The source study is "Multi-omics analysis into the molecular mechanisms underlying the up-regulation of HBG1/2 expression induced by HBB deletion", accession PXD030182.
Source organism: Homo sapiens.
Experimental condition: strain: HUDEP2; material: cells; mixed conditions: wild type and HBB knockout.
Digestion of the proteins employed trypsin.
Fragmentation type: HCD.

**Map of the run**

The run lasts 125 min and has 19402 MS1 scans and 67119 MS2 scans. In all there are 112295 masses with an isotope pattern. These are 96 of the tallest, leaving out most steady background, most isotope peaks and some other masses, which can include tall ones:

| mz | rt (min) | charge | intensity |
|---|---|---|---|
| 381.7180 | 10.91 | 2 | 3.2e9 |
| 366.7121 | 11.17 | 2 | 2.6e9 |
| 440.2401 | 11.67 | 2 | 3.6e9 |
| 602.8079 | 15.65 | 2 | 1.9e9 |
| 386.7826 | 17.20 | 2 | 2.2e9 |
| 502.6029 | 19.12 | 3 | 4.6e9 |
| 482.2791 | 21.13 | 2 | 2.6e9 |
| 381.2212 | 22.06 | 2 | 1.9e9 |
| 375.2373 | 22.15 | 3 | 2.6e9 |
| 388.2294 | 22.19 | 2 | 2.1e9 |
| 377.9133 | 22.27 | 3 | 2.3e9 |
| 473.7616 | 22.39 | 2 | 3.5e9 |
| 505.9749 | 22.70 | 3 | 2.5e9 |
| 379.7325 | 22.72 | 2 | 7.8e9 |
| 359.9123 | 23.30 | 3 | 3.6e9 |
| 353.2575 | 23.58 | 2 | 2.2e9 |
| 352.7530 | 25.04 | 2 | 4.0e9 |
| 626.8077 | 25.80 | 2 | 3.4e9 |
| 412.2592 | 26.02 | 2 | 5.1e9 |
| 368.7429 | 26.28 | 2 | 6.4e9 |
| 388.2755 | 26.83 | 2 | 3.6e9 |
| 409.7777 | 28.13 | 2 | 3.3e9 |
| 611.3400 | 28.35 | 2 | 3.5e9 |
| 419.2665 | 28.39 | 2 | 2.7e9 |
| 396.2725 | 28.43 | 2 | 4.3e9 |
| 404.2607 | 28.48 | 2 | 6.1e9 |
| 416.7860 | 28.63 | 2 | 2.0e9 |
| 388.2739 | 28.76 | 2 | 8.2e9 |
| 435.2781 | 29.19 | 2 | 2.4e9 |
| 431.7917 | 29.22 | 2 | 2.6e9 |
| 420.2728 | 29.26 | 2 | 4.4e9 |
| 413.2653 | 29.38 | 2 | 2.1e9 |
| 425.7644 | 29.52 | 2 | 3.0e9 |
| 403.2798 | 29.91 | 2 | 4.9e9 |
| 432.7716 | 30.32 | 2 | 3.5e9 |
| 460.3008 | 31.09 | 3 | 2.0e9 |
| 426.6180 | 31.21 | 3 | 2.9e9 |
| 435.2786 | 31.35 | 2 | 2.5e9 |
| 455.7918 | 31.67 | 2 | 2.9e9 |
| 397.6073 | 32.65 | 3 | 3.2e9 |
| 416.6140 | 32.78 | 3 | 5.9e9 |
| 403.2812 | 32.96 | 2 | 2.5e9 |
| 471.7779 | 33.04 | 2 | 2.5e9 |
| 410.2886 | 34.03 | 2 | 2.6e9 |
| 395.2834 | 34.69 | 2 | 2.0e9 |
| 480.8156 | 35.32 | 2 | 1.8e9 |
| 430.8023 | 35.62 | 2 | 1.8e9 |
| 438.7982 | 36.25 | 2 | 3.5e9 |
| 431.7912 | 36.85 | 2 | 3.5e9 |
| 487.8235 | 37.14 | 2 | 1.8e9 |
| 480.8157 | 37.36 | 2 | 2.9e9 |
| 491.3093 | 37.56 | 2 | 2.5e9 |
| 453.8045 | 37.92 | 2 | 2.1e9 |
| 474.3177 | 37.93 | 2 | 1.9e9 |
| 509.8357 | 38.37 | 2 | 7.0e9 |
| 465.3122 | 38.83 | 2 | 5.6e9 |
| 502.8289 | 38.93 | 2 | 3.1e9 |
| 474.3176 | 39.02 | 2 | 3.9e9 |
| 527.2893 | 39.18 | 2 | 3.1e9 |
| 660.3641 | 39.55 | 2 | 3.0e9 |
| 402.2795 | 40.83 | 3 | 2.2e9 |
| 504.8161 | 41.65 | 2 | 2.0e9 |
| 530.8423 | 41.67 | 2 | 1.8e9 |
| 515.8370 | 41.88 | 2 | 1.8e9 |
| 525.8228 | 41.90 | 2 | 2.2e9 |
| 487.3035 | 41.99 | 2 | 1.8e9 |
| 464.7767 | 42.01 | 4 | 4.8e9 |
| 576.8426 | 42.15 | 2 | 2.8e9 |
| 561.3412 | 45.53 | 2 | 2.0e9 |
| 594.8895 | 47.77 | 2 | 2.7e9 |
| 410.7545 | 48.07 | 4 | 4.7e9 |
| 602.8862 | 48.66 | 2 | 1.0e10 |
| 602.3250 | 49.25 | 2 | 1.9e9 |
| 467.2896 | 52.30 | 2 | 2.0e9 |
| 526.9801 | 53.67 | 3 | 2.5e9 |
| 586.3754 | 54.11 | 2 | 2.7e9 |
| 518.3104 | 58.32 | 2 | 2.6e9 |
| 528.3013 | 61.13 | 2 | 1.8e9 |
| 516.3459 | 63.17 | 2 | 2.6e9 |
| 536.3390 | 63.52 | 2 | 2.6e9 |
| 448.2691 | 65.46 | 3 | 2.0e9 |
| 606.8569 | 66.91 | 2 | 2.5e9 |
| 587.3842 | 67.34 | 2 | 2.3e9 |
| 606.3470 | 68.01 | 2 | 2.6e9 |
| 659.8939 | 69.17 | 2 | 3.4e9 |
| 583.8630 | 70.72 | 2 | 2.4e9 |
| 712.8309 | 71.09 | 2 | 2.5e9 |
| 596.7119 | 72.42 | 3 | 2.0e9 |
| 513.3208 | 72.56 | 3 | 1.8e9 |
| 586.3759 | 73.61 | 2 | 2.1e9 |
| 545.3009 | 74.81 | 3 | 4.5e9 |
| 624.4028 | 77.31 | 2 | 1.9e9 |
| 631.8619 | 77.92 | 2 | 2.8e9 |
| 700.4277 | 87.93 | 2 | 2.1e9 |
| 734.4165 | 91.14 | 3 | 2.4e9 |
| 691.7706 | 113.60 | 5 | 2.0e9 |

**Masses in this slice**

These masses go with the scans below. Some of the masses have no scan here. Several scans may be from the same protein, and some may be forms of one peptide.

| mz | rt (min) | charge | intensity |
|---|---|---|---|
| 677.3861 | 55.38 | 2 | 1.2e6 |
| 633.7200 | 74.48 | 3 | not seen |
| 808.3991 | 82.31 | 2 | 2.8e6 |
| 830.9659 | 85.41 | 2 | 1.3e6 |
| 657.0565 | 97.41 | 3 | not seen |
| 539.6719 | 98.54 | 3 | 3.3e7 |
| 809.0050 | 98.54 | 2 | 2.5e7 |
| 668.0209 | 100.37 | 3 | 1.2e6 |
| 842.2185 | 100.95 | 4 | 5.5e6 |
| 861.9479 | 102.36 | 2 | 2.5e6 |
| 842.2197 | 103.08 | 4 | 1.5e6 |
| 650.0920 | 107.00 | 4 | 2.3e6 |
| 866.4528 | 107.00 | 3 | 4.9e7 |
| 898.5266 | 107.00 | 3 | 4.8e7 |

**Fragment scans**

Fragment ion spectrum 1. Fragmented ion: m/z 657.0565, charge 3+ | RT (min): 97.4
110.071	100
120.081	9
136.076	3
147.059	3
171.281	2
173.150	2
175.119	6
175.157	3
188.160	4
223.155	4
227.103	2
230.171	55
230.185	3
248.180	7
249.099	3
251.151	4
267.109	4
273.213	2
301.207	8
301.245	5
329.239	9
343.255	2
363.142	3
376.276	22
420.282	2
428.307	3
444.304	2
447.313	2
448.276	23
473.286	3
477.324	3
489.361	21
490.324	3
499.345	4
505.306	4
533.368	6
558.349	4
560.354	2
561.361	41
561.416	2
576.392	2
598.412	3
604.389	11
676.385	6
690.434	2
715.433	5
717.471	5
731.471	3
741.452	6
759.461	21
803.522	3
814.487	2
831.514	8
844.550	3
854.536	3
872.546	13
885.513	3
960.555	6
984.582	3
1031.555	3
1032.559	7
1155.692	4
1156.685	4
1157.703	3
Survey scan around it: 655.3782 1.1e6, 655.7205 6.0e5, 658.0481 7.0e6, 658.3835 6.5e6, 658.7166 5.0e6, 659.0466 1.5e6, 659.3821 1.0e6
Fragment assignments: {"y1 +K(tmt)": 376.276, "y2 +I": 489.361, "y3 +D": 604.389, "y4 +L": 717.471, "y5 +N": 831.514, "y6 +E": 960.555, "b1 +(tmt)-A": 301.207, "b2 +F": 448.276, "b3 +I": 561.361, "b5 +PT": 759.461, "b6 +L": 872.546, "b7^2 +H": 505.306, "y5-NH3": 814.487, "b5-H2O": 741.452, "b6-H2O": 854.536, "a1": 273.213, "a2": 420.282, "a3": 533.368, "a6": 844.550, "int. LH-CO": 223.155, "int. HE-H2O": 249.099, "int. LH": 251.151, "int. HE": 267.109, "immonium H": 110.071, "immonium F": 120.081, "cleaved tag": 230.171}
Possible sequences: {"(tmt)-AFIPTLHENLDIK(tmt)": "firm"}
Source protein: RIPOR family member 3 (RIPOR3, Q96MK2)
Probably co-isolated: (tmt)-FIADQLDHLNVTK(tmt), charge 3, m/z 658.05; its peaks: y2 477.324, b2 490.324, y3 576.392, b4 676.385, y4 690.434, y5 803.522, b7 1032.559

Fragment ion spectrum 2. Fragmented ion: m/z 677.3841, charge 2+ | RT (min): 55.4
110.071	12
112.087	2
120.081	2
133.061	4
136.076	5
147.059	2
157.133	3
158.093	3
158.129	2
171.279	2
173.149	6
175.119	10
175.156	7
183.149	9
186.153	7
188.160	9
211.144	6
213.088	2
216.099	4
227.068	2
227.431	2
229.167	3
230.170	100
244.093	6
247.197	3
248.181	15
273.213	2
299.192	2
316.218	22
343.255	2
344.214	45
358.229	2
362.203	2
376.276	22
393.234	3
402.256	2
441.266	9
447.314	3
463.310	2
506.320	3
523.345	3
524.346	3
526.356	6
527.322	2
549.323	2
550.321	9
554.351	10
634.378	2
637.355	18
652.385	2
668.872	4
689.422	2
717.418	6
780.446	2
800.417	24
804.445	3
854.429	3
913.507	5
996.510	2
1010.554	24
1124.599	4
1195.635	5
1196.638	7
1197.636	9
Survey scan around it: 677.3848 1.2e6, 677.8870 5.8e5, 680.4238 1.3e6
Fragment assignments: {"y1 +K[+229.1629]": 376.276, "y2 +C[+71.0371]": 550.321, "y3 +S": 637.355, "y4 +Y": 800.417, "y5 +I": 913.507, "y6 +P": 1010.554, "b1 +[+229.1629]-N": 344.214, "b2 +P": 441.266, "b3 +I": 554.351, "b4 +Y": 717.418, "b5 +S": 804.445, "a1": 316.218, "a3": 526.356, "a4": 689.422, "precursor-NH3^2": 668.872, "int. PI-CO": 183.149, "int. PI": 211.144, "immonium Y": 136.076, "cleaved tag": 230.170}
Possible sequences: {"[+229.1629]-NPIYSC[+71.0371]K[+229.1629]": "good"}
Source protein: Cytoplasmic polyadenylation element-binding protein 1 (CPEB1, Q9BZB8)

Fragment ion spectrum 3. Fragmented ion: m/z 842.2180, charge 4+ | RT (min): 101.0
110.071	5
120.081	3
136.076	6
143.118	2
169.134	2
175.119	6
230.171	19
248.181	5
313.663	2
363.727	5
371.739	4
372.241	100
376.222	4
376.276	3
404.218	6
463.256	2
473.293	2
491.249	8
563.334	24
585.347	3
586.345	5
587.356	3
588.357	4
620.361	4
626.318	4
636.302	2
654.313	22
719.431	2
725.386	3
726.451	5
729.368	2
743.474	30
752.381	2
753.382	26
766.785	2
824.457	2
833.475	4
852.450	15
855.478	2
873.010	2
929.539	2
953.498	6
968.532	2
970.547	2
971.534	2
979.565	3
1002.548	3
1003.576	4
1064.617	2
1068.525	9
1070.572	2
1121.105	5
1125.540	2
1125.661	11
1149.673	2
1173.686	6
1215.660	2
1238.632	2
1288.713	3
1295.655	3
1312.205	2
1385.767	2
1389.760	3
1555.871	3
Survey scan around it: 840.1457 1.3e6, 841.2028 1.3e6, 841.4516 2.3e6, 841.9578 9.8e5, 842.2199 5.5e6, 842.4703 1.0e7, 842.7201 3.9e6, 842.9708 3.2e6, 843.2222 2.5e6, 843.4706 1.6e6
Fragment assignments: {"y1 +R": 175.119, "y4 +PNK[+229.1629]": 743.474, "y4^2": 372.241, "y6 +AD": 929.539, "y8 +PV": 1125.661, "y8^2": 563.334, "y11^2 +FK[+229.1629]D": 873.010, "y13^2 +NV": 979.565, "y15^2 +GI": 1064.617, "y17^2 +GL": 1149.673, "y17^3": 766.785, "b1 +[+229.1629]-C[+71.0371]": 404.218, "b2 +S": 491.249, "b3 +Y": 654.313, "b4 +V": 753.382, "b5 +V": 852.450, "b6 +T": 953.498, "b7 +N[+0.9840]": 1068.525, "b8 +G": 1125.540, "b9 +L": 1238.632, "b10 +G": 1295.655, "b16^2": 1121.105, "b20^2": 1312.205, "y4-NH3": 726.451, "y4-NH3^2": 363.727, "b3-H2O": 636.302, "a1": 376.222, "a2": 463.256, "a3": 626.318, "a4": 725.386, "a5": 824.457, "int. K[+229.1629]D": 473.293, "int. FK[+229.1629]D": 620.361, "int. VFK[+229.1629]D": 719.431, "immonium F": 120.081, "immonium Y": 136.076, "cleaved tag": 230.171}
Possible sequences: {"[+229.1629]-C[+71.0371]SYVVTN[+0.9840]GLGINVFK[+229.1629]DPVADPNK[+229.1629]R": "good"}
Source protein: Nicotinamide phosphoribosyltransferase (NAMPT, P43490)

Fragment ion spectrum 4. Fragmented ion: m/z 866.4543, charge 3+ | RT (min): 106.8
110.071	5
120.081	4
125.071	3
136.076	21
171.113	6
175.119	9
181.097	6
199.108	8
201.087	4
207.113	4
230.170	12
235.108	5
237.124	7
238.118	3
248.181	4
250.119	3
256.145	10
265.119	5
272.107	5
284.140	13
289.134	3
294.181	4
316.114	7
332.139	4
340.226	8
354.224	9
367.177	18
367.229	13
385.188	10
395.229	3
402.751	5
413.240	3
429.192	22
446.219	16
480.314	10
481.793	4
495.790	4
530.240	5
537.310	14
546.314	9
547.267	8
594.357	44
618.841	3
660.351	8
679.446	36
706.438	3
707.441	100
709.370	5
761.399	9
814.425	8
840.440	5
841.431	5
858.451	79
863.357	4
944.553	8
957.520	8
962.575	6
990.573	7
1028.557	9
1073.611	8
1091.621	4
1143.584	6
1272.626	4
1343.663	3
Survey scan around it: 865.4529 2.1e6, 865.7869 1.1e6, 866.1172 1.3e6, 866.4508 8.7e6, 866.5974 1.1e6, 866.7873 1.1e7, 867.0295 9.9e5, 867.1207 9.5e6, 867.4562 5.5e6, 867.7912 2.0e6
Fragment assignments: {"y1 +R": 175.119, "y3 +PC[+71.0371]": 446.219, "y4 +T": 547.267, "y5 +L": 660.351, "y6 +T": 761.399, "y7 +P": 858.451, "y8 +V": 957.520, "y9 +A": 1028.557, "y10 +D": 1143.584, "y11 +E": 1272.626, "y12 +A": 1343.663, "b1 +[+229.1629]-H": 367.229, "b2 +L": 480.314, "b4 +GG": 594.357, "b5 +I": 707.441, "b5^2": 354.224, "b6^2 +P": 402.751, "b7 +W": 990.573, "b7^2": 495.790, "b8 +T": 1091.621, "b8^2": 546.314, "y2-NH3": 332.139, "y3-NH3": 429.192, "y4-NH3": 530.240, "y7-H2O": 840.440, "y7-NH3": 841.431, "b8-H2O": 1073.611, "b8-H2O^2": 537.310, "b9-H2O^2": 618.841, "a5": 679.446, "a7": 962.575, "int. LG": 171.113, "int. PT-H2O": 181.097, "int. PT": 199.108, "int. AE": 201.087, "int. YA-CO": 207.113, "int. YA": 235.108, "int. TY-CO": 237.124, "int. PW-CO": 256.145, "int. TY": 265.119, "int. PC[+71.0371]": 272.107, "int. PW": 284.140, "int. AED": 316.114, "int. PWT-H2O": 367.177, "int. PWT": 385.188, "int. PTLT": 413.240, "immonium H": 110.071, "immonium Y": 136.076, "cleaved tag": 230.170}
Possible sequences: {"[+229.1629]-HLGGIPWTYAEDAVPTLTPC[+71.0371]R": "good"}
Source protein: Cytochrome b-c1 complex subunit 1, mitochondrial (UQCRC1, P31930)

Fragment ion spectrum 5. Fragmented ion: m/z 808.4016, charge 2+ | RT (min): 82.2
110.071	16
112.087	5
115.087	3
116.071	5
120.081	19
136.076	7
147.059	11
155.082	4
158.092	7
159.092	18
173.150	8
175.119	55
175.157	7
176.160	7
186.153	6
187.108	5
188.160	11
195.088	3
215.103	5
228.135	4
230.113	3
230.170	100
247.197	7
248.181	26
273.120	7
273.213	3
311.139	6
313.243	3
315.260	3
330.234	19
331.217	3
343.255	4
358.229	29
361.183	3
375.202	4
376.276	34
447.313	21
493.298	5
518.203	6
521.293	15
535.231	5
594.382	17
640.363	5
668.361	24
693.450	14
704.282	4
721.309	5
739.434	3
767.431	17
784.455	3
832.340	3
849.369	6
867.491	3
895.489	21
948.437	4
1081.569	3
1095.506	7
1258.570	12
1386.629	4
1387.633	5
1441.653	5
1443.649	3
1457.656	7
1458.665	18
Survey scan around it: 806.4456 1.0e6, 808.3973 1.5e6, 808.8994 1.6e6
Fragment assignments: {"y1 +R": 175.119, "y3 +AD": 361.183, "y4 +C[+71.0371]": 535.231, "y5 +W": 721.309, "y6 +Q": 849.369, "y7 +V": 948.437, "y8 +F": 1095.506, "y9 +Y": 1258.570, "b1 +[+229.1629]-Q": 358.229, "b2 +Y": 521.293, "b3 +F": 668.361, "b4 +V": 767.431, "b5 +Q": 895.489, "b6 +W": 1081.569, "y1-NH3": 158.092, "y2-NH3": 273.120, "y4-NH3": 518.203, "y5-NH3": 704.282, "y6-NH3": 832.340, "a1": 330.234, "a2": 493.298, "a3": 640.363, "a4": 739.434, "a5": 867.491, "int. VQ": 228.135, "int. YF": 311.139, "int. FVQ": 375.202, "immonium R-NH3": 112.087, "immonium F": 120.081, "immonium Y": 136.076, "immonium W": 159.092, "cleaved tag": 230.170}
Possible sequences: {"[+229.1629]-QYFVQWC[+71.0371]ADR": "good"}
Source protein: Deoxynucleoside triphosphate triphosphohydrolase SAMHD1 (SAMHD1, Q9Y3Z3)

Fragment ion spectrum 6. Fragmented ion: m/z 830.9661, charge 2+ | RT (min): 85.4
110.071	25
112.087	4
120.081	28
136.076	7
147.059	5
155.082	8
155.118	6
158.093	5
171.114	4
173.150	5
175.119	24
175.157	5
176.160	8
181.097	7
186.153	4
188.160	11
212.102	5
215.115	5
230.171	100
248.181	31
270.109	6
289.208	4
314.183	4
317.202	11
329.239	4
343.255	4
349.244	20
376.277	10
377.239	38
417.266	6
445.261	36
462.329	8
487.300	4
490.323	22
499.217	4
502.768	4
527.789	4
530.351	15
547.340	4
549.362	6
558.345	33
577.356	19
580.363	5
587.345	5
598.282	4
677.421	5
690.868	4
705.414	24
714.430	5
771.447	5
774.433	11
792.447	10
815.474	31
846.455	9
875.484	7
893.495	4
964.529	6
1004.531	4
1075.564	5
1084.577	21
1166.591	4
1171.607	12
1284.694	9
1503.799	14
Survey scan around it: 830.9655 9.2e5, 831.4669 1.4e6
Fragment assignments: {"y1 +R": 175.119, "y5": 487.300, "y8 +GAV": 714.430, "y9 +T": 815.474, "y12 +PGD": 1084.577, "y13 +S": 1171.607, "y14 +L": 1284.694, "b1 +(tmt)-F": 377.239, "b2 +L": 490.323, "b3 +S": 577.356, "b6 +PGD": 846.455, "b8 +TG": 1004.531, "b9 +A": 1075.564, "y1-NH3": 158.093, "y2-NH3": 215.115, "y3-NH3": 314.183, "a1": 349.244, "a2": 462.329, "a3": 549.362, "int. PGD": 270.109, "int. PGDTGA": 499.217, "immonium R-NH3": 112.087, "immonium F": 120.081, "cleaved tag": 230.171}
Possible sequences: {"(tmt)-FLSPGDTGAVGVVGR": "firm"}
Source protein: RIPOR family member 3 (RIPOR3, Q96MK2)

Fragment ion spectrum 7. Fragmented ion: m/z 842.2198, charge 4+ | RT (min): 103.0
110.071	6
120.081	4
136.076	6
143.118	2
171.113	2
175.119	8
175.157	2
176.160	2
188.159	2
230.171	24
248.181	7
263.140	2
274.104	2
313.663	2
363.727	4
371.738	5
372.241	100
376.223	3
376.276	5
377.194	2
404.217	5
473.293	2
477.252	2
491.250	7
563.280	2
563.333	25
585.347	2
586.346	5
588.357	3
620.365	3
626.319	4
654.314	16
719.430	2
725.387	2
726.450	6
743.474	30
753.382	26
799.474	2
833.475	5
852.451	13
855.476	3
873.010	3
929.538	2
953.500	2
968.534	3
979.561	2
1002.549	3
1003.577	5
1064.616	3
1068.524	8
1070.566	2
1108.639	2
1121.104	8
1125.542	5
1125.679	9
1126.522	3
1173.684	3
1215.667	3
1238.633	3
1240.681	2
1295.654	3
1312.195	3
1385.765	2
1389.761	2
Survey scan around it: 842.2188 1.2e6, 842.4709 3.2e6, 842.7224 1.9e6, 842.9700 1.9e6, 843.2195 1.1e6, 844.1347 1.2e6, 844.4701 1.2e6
Same precursor as scan 3, but 2 min later. Shared peaks include scan 3's y1, y4, y4^2, y6, y8^2, y11^2, y13^2 and y15^2.
Fragment assignments: {"y1 +R": 175.119, "y4 +PNK[+229.1629]": 743.474, "y4^2": 372.241, "y6 +AD": 929.538, "y8^2 +PV": 563.333, "y9 +D": 1240.681, "y10^2 +K[+229.1629]": 799.474, "y11^2 +F": 873.010, "y13^2 +NV": 979.561, "y15^2 +GI": 1064.616, "b1 +[+229.1629]-C[+71.0371]": 404.217, "b2 +S": 491.250, "b3 +Y": 654.314, "b4 +V": 753.382, "b5 +V": 852.451, "b6 +T": 953.500, "b7 +N[+0.9840]": 1068.524, "b8 +G": 1125.542, "b9 +L": 1238.633, "b10 +G": 1295.654, "b16^2": 1121.104, "b20^2": 1312.195, "y4-NH3": 726.450, "y4-NH3^2": 363.727, "y8-NH3": 1108.639, "a1": 376.223, "a3": 626.319, "a4": 725.387, "int. GL-CO": 143.118, "int. GL": 171.113, "int. YV": 263.140, "int. TN[+0.9840]G": 274.104, "int. K[+229.1629]D": 473.293, "int. FK[+229.1629]D": 620.365, "int. VFK[+229.1629]D": 719.430, "immonium F": 120.081, "immonium Y": 136.076, "cleaved tag": 230.171}
Possible sequences: {"[+229.1629]-C[+71.0371]SYVVTN[+0.9840]GLGINVFK[+229.1629]DPVADPNK[+229.1629]R": "good"}
Source protein: Nicotinamide phosphoribosyltransferase (NAMPT, P43490)

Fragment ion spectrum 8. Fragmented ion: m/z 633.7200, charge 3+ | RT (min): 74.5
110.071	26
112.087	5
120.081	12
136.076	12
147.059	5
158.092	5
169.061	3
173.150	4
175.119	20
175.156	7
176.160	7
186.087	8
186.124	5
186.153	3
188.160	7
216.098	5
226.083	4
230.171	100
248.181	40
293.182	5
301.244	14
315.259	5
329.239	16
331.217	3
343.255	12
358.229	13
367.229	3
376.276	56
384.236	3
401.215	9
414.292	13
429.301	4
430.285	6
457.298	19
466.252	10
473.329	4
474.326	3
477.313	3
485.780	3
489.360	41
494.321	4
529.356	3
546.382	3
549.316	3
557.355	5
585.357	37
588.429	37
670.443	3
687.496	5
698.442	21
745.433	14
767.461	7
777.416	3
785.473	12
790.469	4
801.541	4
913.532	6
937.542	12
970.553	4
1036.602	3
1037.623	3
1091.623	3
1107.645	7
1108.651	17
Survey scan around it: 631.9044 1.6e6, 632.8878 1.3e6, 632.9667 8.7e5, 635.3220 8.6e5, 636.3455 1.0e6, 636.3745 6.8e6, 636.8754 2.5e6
Fragment assignments: {"y1 +K(tmt)": 376.276, "y2 +I": 489.360, "y3 +V": 588.429, "y4 +V": 687.496, "y5 +N": 801.541, "b1 +(tmt)-Q": 358.229, "b2 +V": 457.298, "b3 +Q": 585.357, "b4 +L": 698.442, "b5 +S": 785.473, "b6 +Q": 913.532, "b7 +G": 970.553, "b5-H2O": 767.461, "a2": 429.301, "a4": 670.443, "cleaved tag": 230.171}
Possible sequences: {"(tmt)-QVQLSQGQNVVIK(tmt)": "firm"}
Source protein: Zinc finger CCCH domain-containing protein 3 (ZC3H3, Q8IXZ2)

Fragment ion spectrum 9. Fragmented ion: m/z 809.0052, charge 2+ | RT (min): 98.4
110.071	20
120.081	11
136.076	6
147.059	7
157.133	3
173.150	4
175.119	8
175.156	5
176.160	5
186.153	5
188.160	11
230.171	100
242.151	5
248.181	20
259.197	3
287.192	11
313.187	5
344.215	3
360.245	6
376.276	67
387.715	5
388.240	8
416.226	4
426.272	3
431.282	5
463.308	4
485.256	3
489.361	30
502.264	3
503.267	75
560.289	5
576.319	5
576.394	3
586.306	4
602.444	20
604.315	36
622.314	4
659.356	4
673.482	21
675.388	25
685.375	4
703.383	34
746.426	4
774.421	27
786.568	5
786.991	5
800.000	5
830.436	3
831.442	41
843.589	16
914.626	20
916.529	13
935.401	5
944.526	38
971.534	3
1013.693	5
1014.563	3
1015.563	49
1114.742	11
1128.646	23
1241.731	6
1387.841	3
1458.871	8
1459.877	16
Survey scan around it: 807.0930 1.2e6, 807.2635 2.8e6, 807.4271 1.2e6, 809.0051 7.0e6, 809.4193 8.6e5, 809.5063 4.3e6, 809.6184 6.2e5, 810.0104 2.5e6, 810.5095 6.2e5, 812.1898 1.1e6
Fragment assignments: {"y1 +K(tmt)": 376.276, "y2 +I": 489.361, "y3 +L": 602.444, "y4 +A": 673.482, "y5 +L": 786.568, "y6 +G": 843.589, "y7 +A": 914.626, "y8 +V": 1013.693, "y9 +T": 1114.742, "b1 +(tmt)-G": 287.192, "b2 +T": 388.240, "b3 +D": 503.267, "b4 +T": 604.315, "b5 +V": 703.383, "b6 +A": 774.421, "b7 +G": 831.442, "b8 +L": 944.526, "b9 +A": 1015.563, "b10 +L": 1128.646, "b11 +I": 1241.731, "b3-H2O": 485.256, "b4-H2O": 586.306, "b5-H2O": 685.375, "a1": 259.197, "a2": 360.245, "a4": 576.319, "a5": 675.388, "a6": 746.426, "a8": 916.529, "precursor-H2O^2": 800.000, "int. AGL": 242.151, "int. AGLA": 313.187, "cleaved tag": 230.171}
Possible sequences: {"(tmt)-GTDTVAGLALIK(tmt)": "firm"}
Source protein: Nicotinamide phosphoribosyltransferase (NAMPT, P43490)

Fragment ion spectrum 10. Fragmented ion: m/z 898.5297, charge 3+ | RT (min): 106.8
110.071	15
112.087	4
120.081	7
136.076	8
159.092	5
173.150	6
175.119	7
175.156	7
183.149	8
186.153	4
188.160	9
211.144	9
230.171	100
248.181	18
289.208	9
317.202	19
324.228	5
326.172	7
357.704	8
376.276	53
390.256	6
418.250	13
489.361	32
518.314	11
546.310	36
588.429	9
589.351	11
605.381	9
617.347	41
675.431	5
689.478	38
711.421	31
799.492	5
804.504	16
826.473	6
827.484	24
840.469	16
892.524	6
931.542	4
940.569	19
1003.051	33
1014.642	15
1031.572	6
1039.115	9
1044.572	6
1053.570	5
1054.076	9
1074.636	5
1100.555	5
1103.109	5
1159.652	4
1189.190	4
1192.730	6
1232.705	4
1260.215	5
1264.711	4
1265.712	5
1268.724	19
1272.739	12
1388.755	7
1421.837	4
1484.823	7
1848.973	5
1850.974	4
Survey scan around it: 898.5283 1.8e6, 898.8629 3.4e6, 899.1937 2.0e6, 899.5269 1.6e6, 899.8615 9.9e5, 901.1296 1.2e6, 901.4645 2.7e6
Fragment assignments: {"y1 +K(tmt)": 376.276, "y2 +L": 489.361, "y3 +V": 588.429, "y4 +T": 689.478, "y5 +D": 804.504, "y7 +PL": 1014.642, "y10 +SGN": 1272.739, "y12 +PD": 1484.823, "y17^2": 1039.115, "y18^2 +A": 1074.636, "y20^2 +TQ": 1189.190, "b1 +(tmt)-S": 317.202, "b2 +T": 418.250, "b3 +Q": 546.310, "b4 +A": 617.347, "b6 +PL": 827.484, "b7 +I": 940.569, "b9^2 +IR": 605.381, "b11 +PD": 1421.837, "b11^2": 711.421, "b14^2 +SGN": 840.469, "b17^2 +PLD": 1003.051, "b18^2 +T": 1053.570, "b19^2 +V": 1103.109, "b20^2 +L": 1159.652, "b9-NH3": 1192.730, "b18-H2O^2": 1044.572, "a1": 289.208, "a2": 390.256, "a3": 518.314, "a4": 589.351, "a6": 799.492, "precursor-H2O^3": 892.524, "int. PL-CO": 183.149, "int. PL": 211.144, "int. PLI": 324.228, "int. PLD": 326.172, "immonium R-NH3": 112.087, "cleaved tag": 230.171, "b18^2 M+1": 1054.076}
Possible sequences: {"(tmt)-STQAPLIIRPDSGNPLDTVLK(tmt)": "firm"}
Source protein: Nicotinamide phosphoribosyltransferase (NAMPT, P43490)

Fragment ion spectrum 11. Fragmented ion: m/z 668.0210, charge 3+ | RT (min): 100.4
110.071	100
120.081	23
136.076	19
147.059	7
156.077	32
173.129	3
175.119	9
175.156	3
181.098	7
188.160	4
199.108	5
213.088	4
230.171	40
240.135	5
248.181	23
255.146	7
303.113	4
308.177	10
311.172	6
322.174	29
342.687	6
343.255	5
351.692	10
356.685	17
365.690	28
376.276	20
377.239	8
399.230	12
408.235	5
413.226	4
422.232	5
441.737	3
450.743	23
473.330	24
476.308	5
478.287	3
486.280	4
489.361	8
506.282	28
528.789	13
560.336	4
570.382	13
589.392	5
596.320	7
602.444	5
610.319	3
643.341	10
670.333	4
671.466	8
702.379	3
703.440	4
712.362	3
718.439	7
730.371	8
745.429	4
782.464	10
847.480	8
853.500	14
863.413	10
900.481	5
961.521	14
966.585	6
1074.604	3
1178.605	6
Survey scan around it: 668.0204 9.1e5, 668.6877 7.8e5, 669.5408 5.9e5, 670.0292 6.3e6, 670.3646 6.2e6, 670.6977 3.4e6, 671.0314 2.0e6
Fragment assignments: {"y1 +H": 156.077, "y2 +V": 255.146, "y6": 670.333, "b1 +[+229.1629]-F": 377.239, "b2 +E": 506.282, "b3 +H": 643.341, "b3^2": 322.174, "b4 +S": 730.371, "b4^2": 365.690, "b5^2 +L": 422.232, "b6 +G": 900.481, "b6^2": 450.743, "b8^2 +VG": 528.789, "b9^2 +Y": 610.319, "b11^2 +LA": 702.379, "b4-H2O": 712.362, "b4-H2O^2": 356.685, "b5-H2O^2": 413.226, "b6-H2O^2": 441.737, "a2": 478.287, "int. AGC[+71.0371]": 303.113, "immonium H": 110.071, "immonium F": 120.081, "immonium Y": 136.076, "cleaved tag": 230.171}
Possible sequences: {"[+229.1629]-FEHSLGVGYLAGC[+71.0371]LVH": "good"}
Source protein: Deoxynucleoside triphosphate triphosphohydrolase SAMHD1 (SAMHD1, Q9Y3Z3)

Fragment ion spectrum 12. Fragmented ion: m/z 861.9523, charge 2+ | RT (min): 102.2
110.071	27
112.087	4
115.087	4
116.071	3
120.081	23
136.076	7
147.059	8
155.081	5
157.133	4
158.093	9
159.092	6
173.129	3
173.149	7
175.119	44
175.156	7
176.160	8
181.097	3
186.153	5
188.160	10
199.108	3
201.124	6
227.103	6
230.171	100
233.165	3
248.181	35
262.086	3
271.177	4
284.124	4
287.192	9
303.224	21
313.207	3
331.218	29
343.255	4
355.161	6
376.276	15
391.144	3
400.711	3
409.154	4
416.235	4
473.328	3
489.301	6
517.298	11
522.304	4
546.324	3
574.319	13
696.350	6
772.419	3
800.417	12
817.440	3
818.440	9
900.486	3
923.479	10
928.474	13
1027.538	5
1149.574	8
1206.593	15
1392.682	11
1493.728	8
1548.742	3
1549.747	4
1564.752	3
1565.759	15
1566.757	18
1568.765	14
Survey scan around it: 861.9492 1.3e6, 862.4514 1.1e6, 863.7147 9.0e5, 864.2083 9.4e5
Fragment assignments: {"y1 +R": 175.119, "y4 +SFL": 522.304, "y5 +C[+71.0371]": 696.350, "y7 +QV": 923.479, "y9 +PE": 1149.574, "y10 +G": 1206.593, "y11 +W": 1392.682, "b1 +[+229.1629]-T": 331.218, "b2 +W": 517.298, "b3 +G": 574.319, "b5 +PE": 800.417, "b6 +Q": 928.474, "b7 +V": 1027.538, "y1-NH3": 158.093, "y2-NH3": 271.177, "a1": 303.224, "a2": 489.301, "a3": 546.324, "a5": 772.419, "int. GPE": 284.124, "int. PEQ": 355.161, "int. C[+71.0371]SF-H2O": 391.144, "int. C[+71.0371]SF": 409.154, "immonium R-NH3": 112.087, "immonium F": 120.081, "immonium W": 159.092, "cleaved tag": 230.171}
Possible sequences: {"[+229.1629]-TWGPEQVC[+71.0371]SFLR": "good"}
Source protein: Deoxynucleoside triphosphate triphosphohydrolase SAMHD1 (SAMHD1, Q9Y3Z3)

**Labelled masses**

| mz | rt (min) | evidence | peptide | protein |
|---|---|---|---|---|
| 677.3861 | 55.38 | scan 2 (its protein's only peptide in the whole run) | [+229.1629]-NPIYSC[+71.0371]K[+229.1629] | CPEB1 (rests on one peptide) |
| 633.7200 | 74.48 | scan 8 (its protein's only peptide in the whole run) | (tmt)-QVQLSQGQNVVIK(tmt) | ZC3H3 (rests on one peptide) |
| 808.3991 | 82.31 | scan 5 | [+229.1629]-QYFVQWC[+71.0371]ADR | SAMHD1 |
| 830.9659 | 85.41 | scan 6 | (tmt)-FLSPGDTGAVGVVGR | RIPOR3 |
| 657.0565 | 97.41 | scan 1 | (tmt)-AFIPTLHENLDIK(tmt) | RIPOR3 |
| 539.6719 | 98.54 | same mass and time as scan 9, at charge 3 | (tmt)-GTDTVAGLALIK(tmt) | NAMPT |
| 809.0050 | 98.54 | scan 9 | (tmt)-GTDTVAGLALIK(tmt) | NAMPT |
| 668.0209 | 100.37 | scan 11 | [+229.1629]-FEHSLGVGYLAGC[+71.0371]LVH | SAMHD1 |
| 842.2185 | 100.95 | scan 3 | [+229.1629]-C[+71.0371]SYVVTN[+0.9840]GLGINVFK[+229.1629]DPVADPNK[+229.1629]R | NAMPT |
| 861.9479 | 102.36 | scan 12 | [+229.1629]-TWGPEQVC[+71.0371]SFLR | SAMHD1 |
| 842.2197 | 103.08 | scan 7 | [+229.1629]-C[+71.0371]SYVVTN[+0.9840]GLGINVFK[+229.1629]DPVADPNK[+229.1629]R | NAMPT |
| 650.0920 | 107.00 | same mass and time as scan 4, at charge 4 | [+229.1629]-HLGGIPWTYAEDAVPTLTPC[+71.0371]R | UQCRC1 |
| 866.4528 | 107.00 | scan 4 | [+229.1629]-HLGGIPWTYAEDAVPTLTPC[+71.0371]R | UQCRC1 |
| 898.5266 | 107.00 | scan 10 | (tmt)-STQAPLIIRPDSGNPLDTVLK(tmt) | NAMPT |

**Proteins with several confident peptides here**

- Scans 1 and 6: 2 peptides of RIPOR family member 3 (RIPOR3, Q96MK2). These scans cover residues 7-21 and 254-266 of its 946 residues.
- Scans 3, 7, 9 and 10: 3 peptides of Nicotinamide phosphoribosyltransferase (NAMPT, P43490). These scans cover residues 217-228, 303-323 and 401-424 of its 491 residues.
- Scans 5, 11 and 12: 3 peptides of Deoxynucleoside triphosphate triphosphohydrolase SAMHD1 (SAMHD1, Q9Y3Z3). These scans cover residues 44-55, 165-180 and 567-576 of its 626 residues.